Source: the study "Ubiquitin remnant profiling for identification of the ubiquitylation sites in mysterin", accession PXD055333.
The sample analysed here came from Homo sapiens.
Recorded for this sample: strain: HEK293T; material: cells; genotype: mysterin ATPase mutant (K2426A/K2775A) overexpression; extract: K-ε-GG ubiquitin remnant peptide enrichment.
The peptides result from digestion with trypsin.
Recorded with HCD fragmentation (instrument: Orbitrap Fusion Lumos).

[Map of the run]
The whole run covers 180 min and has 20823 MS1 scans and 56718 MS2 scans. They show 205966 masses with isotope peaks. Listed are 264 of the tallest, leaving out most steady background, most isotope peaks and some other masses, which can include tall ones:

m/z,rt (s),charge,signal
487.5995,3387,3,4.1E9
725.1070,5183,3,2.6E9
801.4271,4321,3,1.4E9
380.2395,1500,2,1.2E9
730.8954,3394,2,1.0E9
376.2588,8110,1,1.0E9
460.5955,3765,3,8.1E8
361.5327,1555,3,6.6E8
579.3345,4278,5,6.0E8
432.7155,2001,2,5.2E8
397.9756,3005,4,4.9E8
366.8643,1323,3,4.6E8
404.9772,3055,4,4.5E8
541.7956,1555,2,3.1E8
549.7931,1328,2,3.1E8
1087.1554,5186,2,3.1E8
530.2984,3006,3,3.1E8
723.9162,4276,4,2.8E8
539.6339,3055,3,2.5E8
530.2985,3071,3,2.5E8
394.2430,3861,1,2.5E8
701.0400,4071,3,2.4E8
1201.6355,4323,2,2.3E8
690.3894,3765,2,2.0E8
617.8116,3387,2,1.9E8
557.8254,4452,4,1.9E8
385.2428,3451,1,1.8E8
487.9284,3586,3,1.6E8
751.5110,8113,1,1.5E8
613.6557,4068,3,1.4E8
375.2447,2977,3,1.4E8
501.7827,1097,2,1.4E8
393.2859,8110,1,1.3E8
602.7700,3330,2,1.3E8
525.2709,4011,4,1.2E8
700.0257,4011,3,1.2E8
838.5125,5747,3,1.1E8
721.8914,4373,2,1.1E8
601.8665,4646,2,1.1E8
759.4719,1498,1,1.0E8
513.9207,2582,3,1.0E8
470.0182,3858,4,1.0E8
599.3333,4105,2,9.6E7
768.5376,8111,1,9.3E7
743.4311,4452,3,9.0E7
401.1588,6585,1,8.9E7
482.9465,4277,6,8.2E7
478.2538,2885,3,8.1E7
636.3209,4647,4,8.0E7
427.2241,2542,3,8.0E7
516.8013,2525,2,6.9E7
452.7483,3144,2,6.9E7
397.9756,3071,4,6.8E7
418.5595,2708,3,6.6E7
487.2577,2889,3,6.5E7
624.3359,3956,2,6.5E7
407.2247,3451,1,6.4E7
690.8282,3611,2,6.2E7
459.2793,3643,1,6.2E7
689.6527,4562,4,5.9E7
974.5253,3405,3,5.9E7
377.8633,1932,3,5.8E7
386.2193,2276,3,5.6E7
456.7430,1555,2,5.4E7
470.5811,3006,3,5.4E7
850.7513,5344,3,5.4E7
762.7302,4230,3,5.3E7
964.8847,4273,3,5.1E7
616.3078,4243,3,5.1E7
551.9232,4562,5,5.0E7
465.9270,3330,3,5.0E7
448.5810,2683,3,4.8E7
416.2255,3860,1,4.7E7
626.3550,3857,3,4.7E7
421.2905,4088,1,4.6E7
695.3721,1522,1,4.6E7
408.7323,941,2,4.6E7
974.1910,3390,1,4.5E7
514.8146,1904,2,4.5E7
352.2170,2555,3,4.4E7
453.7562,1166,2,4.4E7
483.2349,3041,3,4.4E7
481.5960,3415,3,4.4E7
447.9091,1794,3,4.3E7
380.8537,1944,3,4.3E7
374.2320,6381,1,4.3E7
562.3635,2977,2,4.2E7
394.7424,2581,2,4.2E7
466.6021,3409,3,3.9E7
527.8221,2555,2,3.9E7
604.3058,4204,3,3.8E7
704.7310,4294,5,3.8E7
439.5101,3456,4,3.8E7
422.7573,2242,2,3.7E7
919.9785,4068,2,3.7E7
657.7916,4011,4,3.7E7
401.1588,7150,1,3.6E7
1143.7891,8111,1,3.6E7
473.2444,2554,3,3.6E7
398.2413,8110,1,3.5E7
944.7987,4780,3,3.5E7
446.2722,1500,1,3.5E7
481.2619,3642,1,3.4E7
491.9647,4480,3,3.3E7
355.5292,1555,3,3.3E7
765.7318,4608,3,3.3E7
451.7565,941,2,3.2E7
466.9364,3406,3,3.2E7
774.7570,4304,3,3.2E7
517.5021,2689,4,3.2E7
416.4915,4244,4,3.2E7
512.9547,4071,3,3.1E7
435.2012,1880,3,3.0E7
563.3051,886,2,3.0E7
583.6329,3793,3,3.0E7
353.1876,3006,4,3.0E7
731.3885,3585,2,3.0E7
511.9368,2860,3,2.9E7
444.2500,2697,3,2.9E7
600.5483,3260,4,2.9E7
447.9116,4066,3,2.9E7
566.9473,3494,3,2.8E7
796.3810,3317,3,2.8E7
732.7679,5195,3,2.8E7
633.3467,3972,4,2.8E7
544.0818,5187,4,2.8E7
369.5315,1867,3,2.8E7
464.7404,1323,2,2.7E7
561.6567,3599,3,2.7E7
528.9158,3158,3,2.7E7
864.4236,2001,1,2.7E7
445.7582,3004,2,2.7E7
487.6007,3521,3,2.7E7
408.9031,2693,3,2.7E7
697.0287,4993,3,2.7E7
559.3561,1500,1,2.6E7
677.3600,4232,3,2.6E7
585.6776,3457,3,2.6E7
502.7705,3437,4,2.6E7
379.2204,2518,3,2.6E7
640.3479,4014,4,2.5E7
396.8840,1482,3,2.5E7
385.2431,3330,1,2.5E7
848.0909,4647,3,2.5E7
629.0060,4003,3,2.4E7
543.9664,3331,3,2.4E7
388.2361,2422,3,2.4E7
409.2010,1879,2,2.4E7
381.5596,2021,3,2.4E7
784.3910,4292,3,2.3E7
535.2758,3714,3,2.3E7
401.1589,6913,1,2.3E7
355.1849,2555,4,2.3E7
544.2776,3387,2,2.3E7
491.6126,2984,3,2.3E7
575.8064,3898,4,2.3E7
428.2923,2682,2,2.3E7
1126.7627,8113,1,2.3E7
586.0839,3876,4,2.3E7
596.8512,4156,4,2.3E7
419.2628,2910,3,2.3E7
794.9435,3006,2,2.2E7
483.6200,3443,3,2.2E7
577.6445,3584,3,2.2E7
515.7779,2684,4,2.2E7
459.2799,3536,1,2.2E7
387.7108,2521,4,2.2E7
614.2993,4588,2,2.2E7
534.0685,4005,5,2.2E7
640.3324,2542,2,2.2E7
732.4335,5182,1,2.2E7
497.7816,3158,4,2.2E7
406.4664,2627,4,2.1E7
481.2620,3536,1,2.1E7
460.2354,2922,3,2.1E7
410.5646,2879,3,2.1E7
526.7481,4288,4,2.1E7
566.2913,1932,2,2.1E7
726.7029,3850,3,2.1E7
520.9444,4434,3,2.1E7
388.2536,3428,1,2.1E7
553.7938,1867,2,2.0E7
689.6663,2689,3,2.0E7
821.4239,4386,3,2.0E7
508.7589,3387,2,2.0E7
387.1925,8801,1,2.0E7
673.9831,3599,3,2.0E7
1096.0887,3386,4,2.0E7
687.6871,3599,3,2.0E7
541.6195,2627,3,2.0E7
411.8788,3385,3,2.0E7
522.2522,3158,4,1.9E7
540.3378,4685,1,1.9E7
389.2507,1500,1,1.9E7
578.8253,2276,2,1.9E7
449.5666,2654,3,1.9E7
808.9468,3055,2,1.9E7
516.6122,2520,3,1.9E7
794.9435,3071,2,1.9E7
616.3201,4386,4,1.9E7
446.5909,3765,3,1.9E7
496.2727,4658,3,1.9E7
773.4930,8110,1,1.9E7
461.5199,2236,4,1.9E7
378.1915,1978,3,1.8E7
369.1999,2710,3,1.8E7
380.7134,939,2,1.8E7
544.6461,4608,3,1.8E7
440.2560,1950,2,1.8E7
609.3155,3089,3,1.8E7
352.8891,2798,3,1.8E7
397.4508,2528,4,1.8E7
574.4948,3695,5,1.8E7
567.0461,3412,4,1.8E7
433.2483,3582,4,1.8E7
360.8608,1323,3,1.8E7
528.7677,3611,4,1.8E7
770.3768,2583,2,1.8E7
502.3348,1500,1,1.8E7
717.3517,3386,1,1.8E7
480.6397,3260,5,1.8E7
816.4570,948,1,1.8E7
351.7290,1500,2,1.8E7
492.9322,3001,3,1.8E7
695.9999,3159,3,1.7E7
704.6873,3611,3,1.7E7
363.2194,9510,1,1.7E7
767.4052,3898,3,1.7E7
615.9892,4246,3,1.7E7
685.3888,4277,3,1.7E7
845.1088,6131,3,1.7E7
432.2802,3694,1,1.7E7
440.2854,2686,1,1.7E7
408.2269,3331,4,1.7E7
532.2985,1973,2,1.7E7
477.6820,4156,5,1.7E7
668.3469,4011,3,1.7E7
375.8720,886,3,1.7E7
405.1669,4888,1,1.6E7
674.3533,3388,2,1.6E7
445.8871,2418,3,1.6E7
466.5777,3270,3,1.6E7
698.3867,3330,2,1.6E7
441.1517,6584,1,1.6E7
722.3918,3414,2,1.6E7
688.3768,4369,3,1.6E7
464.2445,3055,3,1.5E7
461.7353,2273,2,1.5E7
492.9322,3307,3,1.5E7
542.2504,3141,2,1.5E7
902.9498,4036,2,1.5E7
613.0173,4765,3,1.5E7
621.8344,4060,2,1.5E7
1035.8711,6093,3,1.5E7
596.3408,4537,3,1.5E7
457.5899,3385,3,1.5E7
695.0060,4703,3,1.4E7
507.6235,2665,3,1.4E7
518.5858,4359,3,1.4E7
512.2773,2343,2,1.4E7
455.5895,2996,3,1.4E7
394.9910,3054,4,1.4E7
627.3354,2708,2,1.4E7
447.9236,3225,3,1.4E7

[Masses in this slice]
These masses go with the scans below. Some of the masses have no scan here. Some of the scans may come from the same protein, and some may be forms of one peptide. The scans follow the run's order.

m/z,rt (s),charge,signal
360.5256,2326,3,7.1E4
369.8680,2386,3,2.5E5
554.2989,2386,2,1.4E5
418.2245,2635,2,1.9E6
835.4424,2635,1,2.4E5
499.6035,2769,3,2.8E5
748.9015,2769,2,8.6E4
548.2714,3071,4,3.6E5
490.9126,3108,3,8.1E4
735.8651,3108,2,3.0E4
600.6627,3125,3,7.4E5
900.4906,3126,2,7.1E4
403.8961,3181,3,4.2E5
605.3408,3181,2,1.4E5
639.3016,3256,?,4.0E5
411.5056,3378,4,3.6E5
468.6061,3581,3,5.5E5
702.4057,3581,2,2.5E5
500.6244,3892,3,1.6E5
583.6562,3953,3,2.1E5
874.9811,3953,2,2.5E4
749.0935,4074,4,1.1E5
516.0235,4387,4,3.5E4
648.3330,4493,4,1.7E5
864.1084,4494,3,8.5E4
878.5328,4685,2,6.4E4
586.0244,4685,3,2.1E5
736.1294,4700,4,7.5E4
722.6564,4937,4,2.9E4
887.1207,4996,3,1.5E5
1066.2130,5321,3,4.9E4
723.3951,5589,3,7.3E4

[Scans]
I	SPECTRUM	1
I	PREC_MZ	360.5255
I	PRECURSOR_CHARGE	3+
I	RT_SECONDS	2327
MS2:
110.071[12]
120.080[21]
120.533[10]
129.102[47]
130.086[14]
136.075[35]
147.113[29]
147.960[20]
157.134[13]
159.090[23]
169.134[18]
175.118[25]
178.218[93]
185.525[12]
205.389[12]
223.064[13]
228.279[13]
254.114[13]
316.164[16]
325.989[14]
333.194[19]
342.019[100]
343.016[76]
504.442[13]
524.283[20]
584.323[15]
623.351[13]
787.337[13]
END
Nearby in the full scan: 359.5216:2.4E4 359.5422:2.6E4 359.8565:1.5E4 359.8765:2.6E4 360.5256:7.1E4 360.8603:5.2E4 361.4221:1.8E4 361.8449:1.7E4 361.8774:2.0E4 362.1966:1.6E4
Putative peptide: no peptide assigned

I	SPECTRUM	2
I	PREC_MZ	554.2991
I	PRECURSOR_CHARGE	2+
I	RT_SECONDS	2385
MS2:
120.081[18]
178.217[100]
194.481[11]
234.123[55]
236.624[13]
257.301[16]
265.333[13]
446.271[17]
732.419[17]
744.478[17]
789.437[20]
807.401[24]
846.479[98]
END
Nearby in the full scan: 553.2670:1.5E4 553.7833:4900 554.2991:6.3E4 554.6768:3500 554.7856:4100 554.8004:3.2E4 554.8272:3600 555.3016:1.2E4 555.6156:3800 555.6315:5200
Putative peptide: NFGTK[+114.0429]ISAR
Probability: 0.90
Protein: ATP-dependent 6-phosphofructokinase, platelet type (PFKP, Q01813)
Explained peaks: 846.479 = y7, 234.123 = a2, 120.081 = Imm-F, 446.271 = y4

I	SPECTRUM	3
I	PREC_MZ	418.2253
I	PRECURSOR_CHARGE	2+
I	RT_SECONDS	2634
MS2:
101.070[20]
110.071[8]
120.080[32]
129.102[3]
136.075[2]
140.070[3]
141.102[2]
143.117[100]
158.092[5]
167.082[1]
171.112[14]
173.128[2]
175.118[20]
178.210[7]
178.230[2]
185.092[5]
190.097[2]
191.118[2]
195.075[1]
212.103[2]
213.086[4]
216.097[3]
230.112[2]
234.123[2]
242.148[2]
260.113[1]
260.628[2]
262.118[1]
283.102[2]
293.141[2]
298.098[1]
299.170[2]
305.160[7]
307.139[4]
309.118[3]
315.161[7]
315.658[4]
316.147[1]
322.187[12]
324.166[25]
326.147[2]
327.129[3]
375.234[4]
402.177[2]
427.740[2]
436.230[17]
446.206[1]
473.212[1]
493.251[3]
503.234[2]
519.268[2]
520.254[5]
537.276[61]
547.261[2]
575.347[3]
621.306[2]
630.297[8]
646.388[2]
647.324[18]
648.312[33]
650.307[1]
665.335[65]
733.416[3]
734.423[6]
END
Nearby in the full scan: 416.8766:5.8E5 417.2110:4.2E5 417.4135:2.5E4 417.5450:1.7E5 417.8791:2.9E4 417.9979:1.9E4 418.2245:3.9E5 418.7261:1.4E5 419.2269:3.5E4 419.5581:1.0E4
Putative peptide: GLQTNFR
Probability: 0.95
Protein: DNA dC->dU-editing enzyme APOBEC-3D (APOBEC3D, Q96AK3)
Explained peaks: 143.117 = a2, 665.335 = y5, 537.276 = y4, 648.312 = y5-NH3, 120.080 = Imm-F, 324.166 = y5-H2O 2+, 175.118 = y1, 101.070 = Imm-Q, 647.324 = y5-H2O, 436.230 = y3, 171.112 = b2, 322.187 = y2, 305.160 = y2-NH3, 158.092 = y1-NH3, 520.254 = y4-NH3, 216.097 = int. TN, 260.628 = y4-NH3 2+, 230.112 = int. QT, 519.268 = y4-H2O, 212.103 = int. QT-H2O, 234.123 = int. NF-CO, 299.170 = b3, 242.148 = int. LQ, 262.118 = int. NF
Further peaks fit a co-eluting peptide: FAC[+57.0215]HSASLTVR/3 at m/z 416.88, with 375.234 = y3, 575.347 = y5, 646.388 = y6, 733.416 = y7

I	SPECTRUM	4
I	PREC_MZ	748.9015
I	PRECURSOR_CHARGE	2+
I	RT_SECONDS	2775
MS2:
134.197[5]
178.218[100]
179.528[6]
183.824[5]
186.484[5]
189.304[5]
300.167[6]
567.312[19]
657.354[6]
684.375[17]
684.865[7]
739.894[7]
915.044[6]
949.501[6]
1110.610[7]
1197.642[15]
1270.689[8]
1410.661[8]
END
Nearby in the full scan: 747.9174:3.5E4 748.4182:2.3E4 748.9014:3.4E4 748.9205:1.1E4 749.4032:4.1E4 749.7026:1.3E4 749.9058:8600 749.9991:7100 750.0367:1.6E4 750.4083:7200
Putative peptide: GK[+114.0429]SETILSPPPEK
Probability: 0.90
Protein: Core histone macro-H2A.2 (MACROH2A2, Q9P0M6)
Explained peaks: 567.312 = y5, 1197.642 = y11, 1110.610 = y10, 739.894 = precursor-H2O 2+, 300.167 = b2

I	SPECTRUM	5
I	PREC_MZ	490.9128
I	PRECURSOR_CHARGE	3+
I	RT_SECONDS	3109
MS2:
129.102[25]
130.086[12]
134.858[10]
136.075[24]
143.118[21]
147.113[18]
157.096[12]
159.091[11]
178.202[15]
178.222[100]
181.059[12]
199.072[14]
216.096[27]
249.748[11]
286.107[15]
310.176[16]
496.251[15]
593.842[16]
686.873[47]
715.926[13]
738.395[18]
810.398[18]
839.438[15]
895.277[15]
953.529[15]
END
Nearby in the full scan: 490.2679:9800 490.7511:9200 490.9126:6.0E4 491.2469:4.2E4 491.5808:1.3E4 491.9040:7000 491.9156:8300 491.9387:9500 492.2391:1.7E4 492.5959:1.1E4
Putative peptide: SQSSELTK[+114.0429]WYK
Probability: 0.99
Protein: HBS1-like protein (HBS1L, Q9Y450)
Explained peaks: 216.096 = b2, 129.102 = y1-H2O, 136.075 = Imm-Y, 147.113 = y1, 738.395 = y4, 310.176 = y2, 839.438 = y5, 496.251 = y3, 286.107 = b3-NH3, 199.072 = b2-NH3, 130.086 = y1-NH3, 159.091 = Imm-W

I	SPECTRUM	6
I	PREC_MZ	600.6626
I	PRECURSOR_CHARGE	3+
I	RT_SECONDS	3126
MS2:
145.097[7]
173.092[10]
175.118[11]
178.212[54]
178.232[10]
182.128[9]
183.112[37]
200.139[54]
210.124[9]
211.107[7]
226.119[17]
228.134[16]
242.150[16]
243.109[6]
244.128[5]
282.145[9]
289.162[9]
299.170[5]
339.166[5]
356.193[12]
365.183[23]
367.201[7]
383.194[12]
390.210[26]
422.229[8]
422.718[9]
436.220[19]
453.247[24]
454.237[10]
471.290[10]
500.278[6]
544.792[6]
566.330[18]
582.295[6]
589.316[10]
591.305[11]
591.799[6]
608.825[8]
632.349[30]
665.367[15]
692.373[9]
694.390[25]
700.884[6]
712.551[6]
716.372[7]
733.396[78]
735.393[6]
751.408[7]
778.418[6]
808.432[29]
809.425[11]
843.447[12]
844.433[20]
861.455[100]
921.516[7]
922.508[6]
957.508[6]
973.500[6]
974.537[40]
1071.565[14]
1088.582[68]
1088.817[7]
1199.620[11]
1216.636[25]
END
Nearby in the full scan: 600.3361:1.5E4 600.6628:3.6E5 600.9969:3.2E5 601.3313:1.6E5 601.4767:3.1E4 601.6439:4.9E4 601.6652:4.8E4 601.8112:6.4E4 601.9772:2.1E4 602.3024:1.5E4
Putative peptide: QVATALQNLQTK[+114.0429]TNR
Probability: 0.99
Protein: Vinculin (VCL, P18206)
Explained peaks: 861.455 = y6, 733.396 = y5, 1088.582 = y8, 200.139 = a2, 974.537 = y7, 632.349 = y4, 808.432 = b8-H2O, 390.210 = y3, 1216.636 = y9, 694.390 = b7-H2O, 453.247 = b5-H2O, 844.433 = y6-NH3, 566.330 = b6-H2O, 226.119 = int. ATA-H2O, 242.150 = int. LQ, 228.134 = b2, 665.367 = y10 2+, 1071.565 = y8-NH3, 356.193 = int. LQN, 843.447 = y6-H2O, 383.194 = b4-NH3, 175.118 = y1, 1199.620 = y9-NH3, 173.092 = int. AT, 210.124 = b2-H2O, 692.373 = y11-NH3 2+, 282.145 = b3-NH3, 289.162 = y2, 422.718 = y6-NH3 2+, 422.229 = y6-H2O 2+, 608.825 = y9 2+, 751.408 = y12 2+, 921.516 = b9-H2O, 145.097 = int. AT-CO, 716.372 = y5-NH3, 211.107 = b2-NH3, 367.201 = y5 2+, 778.418 = y13-NH3 2+, 700.884 = y11 2+, 243.109 = int. QN, 957.508 = y7-NH3, 922.508 = b9-NH3, 544.792 = y8 2+, 299.170 = b3, 244.128 = int. ATA

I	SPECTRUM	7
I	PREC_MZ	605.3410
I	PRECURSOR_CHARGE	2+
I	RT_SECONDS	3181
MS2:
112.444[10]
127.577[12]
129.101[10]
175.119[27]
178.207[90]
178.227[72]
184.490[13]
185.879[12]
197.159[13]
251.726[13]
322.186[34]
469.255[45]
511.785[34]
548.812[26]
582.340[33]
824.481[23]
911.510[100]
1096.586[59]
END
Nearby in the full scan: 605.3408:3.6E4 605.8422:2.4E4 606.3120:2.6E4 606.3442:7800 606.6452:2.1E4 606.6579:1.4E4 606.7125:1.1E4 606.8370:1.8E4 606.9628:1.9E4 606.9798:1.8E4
Putative peptide: IGQSK[+114.0429]IFFR
Probability: 0.99
Protein: Myosin-10 (MYH10, P35580) (or a close relative)
Explained peaks: 911.510 = y6, 1096.586 = y8, 469.255 = y3, 322.186 = y2, 582.340 = y4, 175.119 = y1, 824.481 = y5

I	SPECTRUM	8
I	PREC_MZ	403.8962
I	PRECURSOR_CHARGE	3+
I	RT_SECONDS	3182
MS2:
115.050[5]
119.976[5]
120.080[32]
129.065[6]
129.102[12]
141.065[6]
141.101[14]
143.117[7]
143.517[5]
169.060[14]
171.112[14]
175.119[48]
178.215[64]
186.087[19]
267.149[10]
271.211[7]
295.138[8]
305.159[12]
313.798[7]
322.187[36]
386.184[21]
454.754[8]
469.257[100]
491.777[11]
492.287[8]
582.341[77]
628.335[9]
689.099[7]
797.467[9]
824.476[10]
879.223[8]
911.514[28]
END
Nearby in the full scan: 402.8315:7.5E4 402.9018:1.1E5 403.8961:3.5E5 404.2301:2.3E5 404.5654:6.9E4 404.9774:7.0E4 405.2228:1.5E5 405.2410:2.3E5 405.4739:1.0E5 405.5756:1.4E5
The same neutral mass as scan 7, in a different charge state and at about the same time. The peaks in common include scan 7's y1, y2, y3, y4, y5 and y6.
Putative peptide: IGQSK[+114.0429]IFFR
Probability: 0.99
Protein: Myosin-10 (MYH10, P35580) (or a close relative)
Explained peaks: 469.257 = y3, 582.341 = y4, 175.119 = y1, 322.187 = y2, 120.080 = Imm-F, 911.514 = y6, 186.087 = int. GQ, 171.112 = b2, 305.159 = y2-NH3, 824.476 = y5, 628.335 = b5, 143.117 = a2

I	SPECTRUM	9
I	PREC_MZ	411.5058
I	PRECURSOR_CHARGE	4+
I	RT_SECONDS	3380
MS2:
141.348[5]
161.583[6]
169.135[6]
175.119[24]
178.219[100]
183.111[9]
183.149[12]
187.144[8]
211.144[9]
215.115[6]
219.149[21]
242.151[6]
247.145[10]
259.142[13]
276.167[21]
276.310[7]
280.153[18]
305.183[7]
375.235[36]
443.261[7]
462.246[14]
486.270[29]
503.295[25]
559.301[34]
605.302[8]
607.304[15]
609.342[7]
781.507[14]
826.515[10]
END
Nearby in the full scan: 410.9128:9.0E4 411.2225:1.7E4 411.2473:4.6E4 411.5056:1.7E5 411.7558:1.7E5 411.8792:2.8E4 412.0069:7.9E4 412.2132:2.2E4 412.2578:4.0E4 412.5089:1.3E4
Putative peptide: VFTKVK[+114.0429]PLLQVTR
Probability: 0.55
Alternatives: VFTK[+114.0429]VKPLLQVTR, 0.45
Protein: Myosin-10 (MYH10, P35580)
Explained peaks, assuming the first: 375.235 = y3, 486.270 = y4-NH3, 503.295 = y4, 175.119 = y1, 219.149 = a2, 276.167 = y2, 259.142 = y2-NH3, 826.515 = y7, 247.145 = b2

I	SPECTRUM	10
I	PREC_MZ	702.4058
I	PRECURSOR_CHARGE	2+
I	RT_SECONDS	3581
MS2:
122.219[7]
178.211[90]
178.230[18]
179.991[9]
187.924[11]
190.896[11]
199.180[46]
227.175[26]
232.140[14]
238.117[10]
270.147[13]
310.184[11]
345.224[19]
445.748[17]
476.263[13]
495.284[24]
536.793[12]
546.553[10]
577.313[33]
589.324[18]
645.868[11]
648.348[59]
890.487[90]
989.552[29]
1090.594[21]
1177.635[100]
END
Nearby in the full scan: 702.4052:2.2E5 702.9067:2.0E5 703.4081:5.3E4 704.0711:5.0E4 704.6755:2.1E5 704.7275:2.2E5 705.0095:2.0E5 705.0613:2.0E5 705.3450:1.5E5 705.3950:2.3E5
Putative peptide: ILSTVK[+114.0429]ATMLGR
Probability: 0.99
Protein: Vinculin (VCL, P18206)
Explained peaks: 1177.635 = y10, 890.487 = y7, 648.348 = y6, 199.180 = a2, 577.313 = y5, 989.552 = y8, 227.175 = b2, 495.284 = y8 2+, 1090.594 = y9, 345.224 = y3, 589.324 = y10 2+, 445.748 = y7 2+, 232.140 = y2, 476.263 = y4, 536.793 = y9-H2O 2+, 645.868 = y11 2+

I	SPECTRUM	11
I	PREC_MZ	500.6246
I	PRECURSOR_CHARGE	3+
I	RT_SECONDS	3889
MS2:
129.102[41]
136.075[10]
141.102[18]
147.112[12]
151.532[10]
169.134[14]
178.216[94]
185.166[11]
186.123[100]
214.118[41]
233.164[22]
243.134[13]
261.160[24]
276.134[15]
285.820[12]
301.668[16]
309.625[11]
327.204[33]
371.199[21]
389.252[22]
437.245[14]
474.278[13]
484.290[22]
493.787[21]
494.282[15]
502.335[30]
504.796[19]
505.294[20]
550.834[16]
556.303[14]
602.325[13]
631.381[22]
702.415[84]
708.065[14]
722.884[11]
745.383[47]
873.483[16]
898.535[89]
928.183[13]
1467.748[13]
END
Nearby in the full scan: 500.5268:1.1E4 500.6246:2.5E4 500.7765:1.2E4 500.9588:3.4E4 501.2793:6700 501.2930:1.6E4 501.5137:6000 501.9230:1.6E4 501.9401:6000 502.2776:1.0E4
Putative peptide: NVIFQPVAELK[+114.0429]K
Probability: 0.99
Protein: ATP-dependent 6-phosphofructokinase, platelet type (PFKP, Q01813)
Explained peaks: 186.123 = a2, 898.535 = y7, 702.415 = y5, 214.118 = b2, 129.102 = y1-H2O, 327.204 = b3, 502.335 = y3, 261.160 = int. IF, 631.381 = y4, 233.164 = int. IF-CO, 389.252 = y2, 505.294 = y8-NH3 2+, 504.796 = y8-H2O 2+, 276.134 = int. FQ, 243.134 = int. EL, 602.325 = b5, 474.278 = b4, 147.112 = y1

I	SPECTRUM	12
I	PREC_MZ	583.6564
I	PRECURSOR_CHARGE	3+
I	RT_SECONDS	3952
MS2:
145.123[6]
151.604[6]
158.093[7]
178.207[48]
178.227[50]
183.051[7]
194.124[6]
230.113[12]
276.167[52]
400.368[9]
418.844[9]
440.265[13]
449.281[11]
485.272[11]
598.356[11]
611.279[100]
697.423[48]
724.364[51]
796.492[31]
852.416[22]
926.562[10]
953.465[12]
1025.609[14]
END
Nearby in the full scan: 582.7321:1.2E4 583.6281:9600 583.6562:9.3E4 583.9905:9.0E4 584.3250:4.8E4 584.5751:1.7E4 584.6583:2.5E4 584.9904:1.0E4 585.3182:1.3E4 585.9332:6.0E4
Putative peptide: IK[+114.0429]ELVVTQLGYDTR
Probability: 0.99
Protein: ATP-dependent 6-phosphofructokinase, platelet type (PFKP, Q01813)
Explained peaks: 611.279 = y5, 276.167 = y2, 724.364 = y6, 697.423 = b5, 796.492 = b6, 852.416 = y7, 1025.609 = b8, 440.265 = b7-H2O 2+, 230.113 = int. TQ, 953.465 = y8, 598.356 = b4, 485.272 = b3, 158.093 = y1-NH3

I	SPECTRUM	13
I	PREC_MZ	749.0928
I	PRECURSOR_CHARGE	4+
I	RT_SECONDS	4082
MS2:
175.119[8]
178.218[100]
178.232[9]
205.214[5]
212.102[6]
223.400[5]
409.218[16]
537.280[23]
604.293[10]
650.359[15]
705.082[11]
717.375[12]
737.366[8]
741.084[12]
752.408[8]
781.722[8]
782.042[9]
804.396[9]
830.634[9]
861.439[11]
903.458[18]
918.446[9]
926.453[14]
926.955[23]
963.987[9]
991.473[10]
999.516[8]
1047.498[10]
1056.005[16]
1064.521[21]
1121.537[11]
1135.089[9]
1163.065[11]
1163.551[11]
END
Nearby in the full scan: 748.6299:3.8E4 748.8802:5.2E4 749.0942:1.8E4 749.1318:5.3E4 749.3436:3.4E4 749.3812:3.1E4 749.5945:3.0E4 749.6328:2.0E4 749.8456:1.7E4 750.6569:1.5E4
Putative peptide: NPGNQAAYEHFETM[+15.9949]K[+114.0429]NQWIDNVEK
Probability: 0.60
Alternatives: other, 0.40
Protein: Vinculin (VCL, P18206), if the peptide is right
Explained peaks: 903.458 = y7, 717.375 = y6, 604.293 = y5, 212.102 = b2

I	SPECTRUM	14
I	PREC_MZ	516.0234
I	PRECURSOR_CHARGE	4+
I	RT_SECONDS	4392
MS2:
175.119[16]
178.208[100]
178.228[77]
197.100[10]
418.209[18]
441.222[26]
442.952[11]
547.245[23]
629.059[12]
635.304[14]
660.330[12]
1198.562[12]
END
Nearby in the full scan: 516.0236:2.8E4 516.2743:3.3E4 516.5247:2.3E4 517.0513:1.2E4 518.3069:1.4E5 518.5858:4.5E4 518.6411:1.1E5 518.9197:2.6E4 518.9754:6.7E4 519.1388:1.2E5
Putative peptide: NK[+114.0429]FDVQKALSGVLEQDR
Probability: 0.45
Alternatives: NKFDVQK[+114.0429]ALSGVLEQDR, 0.40
Protein: HBS1-like protein (HBS1L, Q9Y450)
Explained peaks, assuming the first: 547.245 = y4, 418.209 = y3, 175.119 = y1, 660.330 = y5

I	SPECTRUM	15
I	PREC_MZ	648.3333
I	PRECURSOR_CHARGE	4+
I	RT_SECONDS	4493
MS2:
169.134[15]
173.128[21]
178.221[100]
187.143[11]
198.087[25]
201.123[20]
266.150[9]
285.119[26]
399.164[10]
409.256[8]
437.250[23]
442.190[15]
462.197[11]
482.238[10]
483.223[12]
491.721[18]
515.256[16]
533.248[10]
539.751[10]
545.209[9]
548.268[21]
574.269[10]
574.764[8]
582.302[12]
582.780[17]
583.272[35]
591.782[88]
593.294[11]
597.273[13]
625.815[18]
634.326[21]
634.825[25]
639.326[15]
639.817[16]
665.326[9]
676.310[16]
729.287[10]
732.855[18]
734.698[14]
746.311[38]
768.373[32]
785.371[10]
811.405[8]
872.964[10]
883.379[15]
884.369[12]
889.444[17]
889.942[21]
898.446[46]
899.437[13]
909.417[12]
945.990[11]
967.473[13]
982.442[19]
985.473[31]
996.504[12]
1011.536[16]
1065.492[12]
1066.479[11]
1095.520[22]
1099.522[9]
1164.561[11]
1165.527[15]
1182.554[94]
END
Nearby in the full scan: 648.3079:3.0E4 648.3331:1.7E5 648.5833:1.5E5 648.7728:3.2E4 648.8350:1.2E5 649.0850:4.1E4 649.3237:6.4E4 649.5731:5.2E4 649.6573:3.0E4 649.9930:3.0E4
Putative peptide: QTAAQVTLK[+114.0429]AISAHFDDSSASSLK
Probability: 0.90
Protein: Core histone macro-H2A.2 (MACROH2A2, Q9P0M6)
Explained peaks: 768.373 = y15 2+, 889.942 = y16 2+ iso1, 732.855 = y14 2+, 889.444 = y16 2+, 676.310 = y13 2+, 597.273 = y11 2+, 996.504 = y18 2+, 909.417 = y9, 483.223 = b5-NH3, 945.990 = y17 2+, 593.294 = y16 3+, 482.238 = b5-H2O

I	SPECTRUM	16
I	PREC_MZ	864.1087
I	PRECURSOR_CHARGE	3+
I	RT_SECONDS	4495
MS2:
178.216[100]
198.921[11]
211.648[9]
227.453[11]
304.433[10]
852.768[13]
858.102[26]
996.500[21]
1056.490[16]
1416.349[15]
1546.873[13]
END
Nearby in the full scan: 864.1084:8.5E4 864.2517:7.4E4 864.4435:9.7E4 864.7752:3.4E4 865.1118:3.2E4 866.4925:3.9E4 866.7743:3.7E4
Putative peptide: QTAAQVTLK[+114.0429]AISAHFDDSSASSLK
Probability: 0.60
Alternatives: other, 0.40
Protein: Core histone macro-H2A.2 (MACROH2A2, Q9P0M6), if the peptide is right
Explained peaks: 858.102 = precursor-H2O 3+, 996.500 = y18 2+, 1056.490 = y10

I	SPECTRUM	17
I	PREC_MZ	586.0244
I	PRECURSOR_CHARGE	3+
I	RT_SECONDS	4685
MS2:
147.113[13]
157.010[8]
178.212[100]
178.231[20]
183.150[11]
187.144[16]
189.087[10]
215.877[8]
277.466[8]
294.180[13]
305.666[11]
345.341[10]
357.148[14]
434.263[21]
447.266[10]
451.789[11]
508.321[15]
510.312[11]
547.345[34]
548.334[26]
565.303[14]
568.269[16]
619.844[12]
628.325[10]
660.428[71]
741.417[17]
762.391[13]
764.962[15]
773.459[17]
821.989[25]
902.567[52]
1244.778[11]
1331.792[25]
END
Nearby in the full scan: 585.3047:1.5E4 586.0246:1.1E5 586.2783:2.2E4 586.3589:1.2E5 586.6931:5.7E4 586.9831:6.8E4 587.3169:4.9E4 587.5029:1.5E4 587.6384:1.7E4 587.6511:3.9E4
Putative peptide: IPTISTQLK[+114.0429]ILSTVK
Probability: 0.99
Protein: Vinculin (VCL, P18206)
Explained peaks: 660.428 = y6, 902.567 = y7, 547.345 = y5, 1331.792 = y11, 821.989 = y14 2+, 434.263 = y4, 773.459 = y13 2+, 741.417 = b7, 508.321 = y8 2+, 764.962 = y13-NH3 2+, 147.113 = y1, 294.180 = b3-H2O, 1244.778 = y10, 183.150 = a2, 451.789 = y7 2+, 189.087 = int. ST

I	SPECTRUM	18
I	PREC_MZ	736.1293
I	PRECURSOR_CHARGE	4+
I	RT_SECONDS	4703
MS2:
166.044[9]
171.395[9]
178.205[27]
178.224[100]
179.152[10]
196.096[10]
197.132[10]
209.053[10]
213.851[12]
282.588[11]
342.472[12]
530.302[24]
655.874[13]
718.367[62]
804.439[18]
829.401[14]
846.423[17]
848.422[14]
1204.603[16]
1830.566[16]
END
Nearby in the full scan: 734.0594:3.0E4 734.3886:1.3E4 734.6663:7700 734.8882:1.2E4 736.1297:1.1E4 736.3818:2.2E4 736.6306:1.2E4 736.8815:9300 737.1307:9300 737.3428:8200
Putative peptide: FLEHLSGAGK[+114.0429]AIGVLTSGGDAQGMNAAVR
Probability: 0.60
Alternatives: other, 0.40
Protein: ATP-dependent 6-phosphofructokinase, platelet type (PFKP, Q01813), if the peptide is right
Explained peaks: 718.367 = y7, 530.302 = y5, 804.439 = b15 2+, 846.423 = y8, 829.401 = y8-NH3

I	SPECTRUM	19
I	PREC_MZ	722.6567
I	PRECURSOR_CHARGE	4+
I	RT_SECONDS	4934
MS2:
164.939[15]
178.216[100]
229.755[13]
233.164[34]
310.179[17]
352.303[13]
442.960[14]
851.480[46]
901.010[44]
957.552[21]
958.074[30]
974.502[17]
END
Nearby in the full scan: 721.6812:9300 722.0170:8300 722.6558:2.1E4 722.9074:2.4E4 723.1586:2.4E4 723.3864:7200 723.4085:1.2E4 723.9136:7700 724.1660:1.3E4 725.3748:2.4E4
Putative peptide: FLTK[+114.0429]GQNALVELQTQRPIALELYK
Probability: 0.60
Alternatives: other, 0.40
Protein: HBS1-like protein (HBS1L, Q9Y450), if the peptide is right
Explained peaks: 851.480 = y14 2+, 901.010 = y15 2+, 233.164 = a2, 957.552 = y16 2+, 974.502 = b8, 310.179 = y2

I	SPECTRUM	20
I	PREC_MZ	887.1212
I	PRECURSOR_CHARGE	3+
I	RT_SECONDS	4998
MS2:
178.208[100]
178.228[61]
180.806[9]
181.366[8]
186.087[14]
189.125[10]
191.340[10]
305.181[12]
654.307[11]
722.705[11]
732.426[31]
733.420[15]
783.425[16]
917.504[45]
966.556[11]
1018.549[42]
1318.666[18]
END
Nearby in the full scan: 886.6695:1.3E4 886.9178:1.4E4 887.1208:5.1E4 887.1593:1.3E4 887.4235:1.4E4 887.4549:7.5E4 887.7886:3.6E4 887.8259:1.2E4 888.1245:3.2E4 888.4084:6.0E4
Putative peptide: GQIK[+114.0429]EIGWTDVGGWTGQGGSILGTK
Probability: 0.90
Protein: ATP-dependent 6-phosphofructokinase, platelet type (PFKP, Q01813)
Explained peaks: 917.504 = y10, 1018.549 = y11, 732.426 = y8, 1318.666 = y14, 783.425 = b6, 186.087 = b2, 305.181 = y3

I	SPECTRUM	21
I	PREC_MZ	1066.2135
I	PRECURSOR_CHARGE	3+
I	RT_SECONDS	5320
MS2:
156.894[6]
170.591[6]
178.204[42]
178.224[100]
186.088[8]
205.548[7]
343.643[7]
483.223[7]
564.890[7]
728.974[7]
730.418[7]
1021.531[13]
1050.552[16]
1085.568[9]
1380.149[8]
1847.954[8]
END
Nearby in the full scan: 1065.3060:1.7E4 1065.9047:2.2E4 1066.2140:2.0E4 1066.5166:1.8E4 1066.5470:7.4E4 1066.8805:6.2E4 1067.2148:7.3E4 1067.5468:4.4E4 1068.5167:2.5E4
Putative peptide: NADIDQVASLAGPGGQVEIEQNFLNNK[+114.0429]LK
Probability: 0.50
Alternatives: NADIDQVASLAGPGGQVEIEQNFLNNKLK[+114.0429], 0.10; other, 0.40
Protein: Trimethylguanosine synthase (TGS1, Q96RS0), if the peptide is right
Explained peaks, assuming the first: 1021.531 = y17 2+, 1085.568 = y19 2+, 186.088 = b2, 730.418 = y5

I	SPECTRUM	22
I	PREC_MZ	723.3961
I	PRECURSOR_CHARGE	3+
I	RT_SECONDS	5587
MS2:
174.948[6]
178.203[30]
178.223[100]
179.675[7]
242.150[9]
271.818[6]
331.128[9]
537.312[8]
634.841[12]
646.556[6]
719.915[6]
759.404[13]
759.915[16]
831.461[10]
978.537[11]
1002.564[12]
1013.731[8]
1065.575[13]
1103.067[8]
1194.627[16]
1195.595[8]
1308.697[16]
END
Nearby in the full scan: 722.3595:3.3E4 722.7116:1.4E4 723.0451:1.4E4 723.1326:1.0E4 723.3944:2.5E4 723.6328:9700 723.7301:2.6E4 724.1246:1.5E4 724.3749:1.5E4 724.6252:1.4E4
Putative peptide: [-17.0265]-QLLQANPILESFGNAK[+114.0429]TVK
Probability: 0.85
Alternatives: other, 0.15
Protein: Myosin-10 (MYH10, P35580)
Explained peaks: 1194.627 = y10, 1065.575 = y9, 978.537 = y8, 831.461 = y7, 537.312 = b5

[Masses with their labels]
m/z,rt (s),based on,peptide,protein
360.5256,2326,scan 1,unlabelled,-
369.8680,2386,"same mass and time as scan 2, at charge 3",NFGTK[+114.0429]ISAR,PFKP
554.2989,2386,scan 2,NFGTK[+114.0429]ISAR,PFKP
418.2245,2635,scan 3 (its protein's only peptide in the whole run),GLQTNFR,APOBEC3D (rests on one peptide)
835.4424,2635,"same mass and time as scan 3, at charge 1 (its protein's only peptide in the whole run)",GLQTNFR,APOBEC3D (rests on one peptide)
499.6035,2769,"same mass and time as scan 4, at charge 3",GK[+114.0429]SETILSPPPEK,MACROH2A2
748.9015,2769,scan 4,GK[+114.0429]SETILSPPPEK,MACROH2A2
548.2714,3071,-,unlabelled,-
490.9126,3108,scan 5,SQSSELTK[+114.0429]WYK,HBS1L
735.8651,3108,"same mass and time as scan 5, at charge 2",SQSSELTK[+114.0429]WYK,HBS1L
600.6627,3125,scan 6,QVATALQNLQTK[+114.0429]TNR,VCL
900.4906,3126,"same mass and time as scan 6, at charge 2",QVATALQNLQTK[+114.0429]TNR,VCL
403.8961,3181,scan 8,IGQSK[+114.0429]IFFR,MYH10 (or a close relative)
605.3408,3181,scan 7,IGQSK[+114.0429]IFFR,MYH10 (or a close relative)
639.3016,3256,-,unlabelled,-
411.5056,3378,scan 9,VFTKVK[+114.0429]PLLQVTR (site uncertain),MYH10
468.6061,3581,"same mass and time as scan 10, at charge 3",ILSTVK[+114.0429]ATMLGR,VCL
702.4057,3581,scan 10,ILSTVK[+114.0429]ATMLGR,VCL
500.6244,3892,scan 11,NVIFQPVAELK[+114.0429]K,PFKP
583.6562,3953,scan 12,IK[+114.0429]ELVVTQLGYDTR,PFKP
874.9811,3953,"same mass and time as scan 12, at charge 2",IK[+114.0429]ELVVTQLGYDTR,PFKP
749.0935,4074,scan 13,NPGNQAAYEHFETM[+15.9949]K[+114.0429]NQWIDNVEK (uncertain),"VCL, if the peptide is right"
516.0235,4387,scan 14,NK[+114.0429]FDVQKALSGVLEQDR (site uncertain),HBS1L
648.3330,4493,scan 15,QTAAQVTLK[+114.0429]AISAHFDDSSASSLK,MACROH2A2
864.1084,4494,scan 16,QTAAQVTLK[+114.0429]AISAHFDDSSASSLK (uncertain),"MACROH2A2, if the peptide is right"
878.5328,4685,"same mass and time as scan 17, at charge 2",IPTISTQLK[+114.0429]ILSTVK,VCL
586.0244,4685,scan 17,IPTISTQLK[+114.0429]ILSTVK,VCL
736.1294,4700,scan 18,FLEHLSGAGK[+114.0429]AIGVLTSGGDAQGMNAAVR (uncertain),"PFKP, if the peptide is right"
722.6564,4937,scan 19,FLTK[+114.0429]GQNALVELQTQRPIALELYK (uncertain),"HBS1L, if the peptide is right"
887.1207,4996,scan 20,GQIK[+114.0429]EIGWTDVGGWTGQGGSILGTK,PFKP
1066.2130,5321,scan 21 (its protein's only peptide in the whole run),NADIDQVASLAGPGGQVEIEQNFLNNK[+114.0429]LK (uncertain),"TGS1, if the peptide is right (rests on one peptide)"
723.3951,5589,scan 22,[-17.0265]-QLLQANPILESFGNAK[+114.0429]TVK,MYH10

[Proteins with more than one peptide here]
- Scans 2, 11, 12 and 20: 4 peptides of ATP-dependent 6-phosphofructokinase, platelet type (PFKP, Q01813). These scans cover residues 288-301, 456-480, 684-692 and 726-737 of its 784 residues. Scan 18 may belong here too.
- Scans 4 and 15: 2 peptides of Core histone macro-H2A.2 (MACROH2A2, Q9P0M6). These scans cover residues 122-134 and 324-347 of its 372 residues. Scan 16 may belong here too.
- Scans 5 and 14: 2 peptides of HBS1-like protein (HBS1L, Q9Y450). These scans cover residues 108-124 and 456-466 of its 684 residues. Scan 19 may belong here too.
- Scans 6, 10 and 17: 3 peptides of Vinculin (VCL, P18206). These scans cover residues 465-479 and 1056-1076 of its 1134 residues. Scan 13 may belong here too.
- Scans 7, 8, 9 and 22: 3 peptides of Myosin-10 (MYH10, P35580). These scans cover residues 217-235, 763-771 and 837-849 of its 1976 residues. 1 of the peptides could also come from a close relative.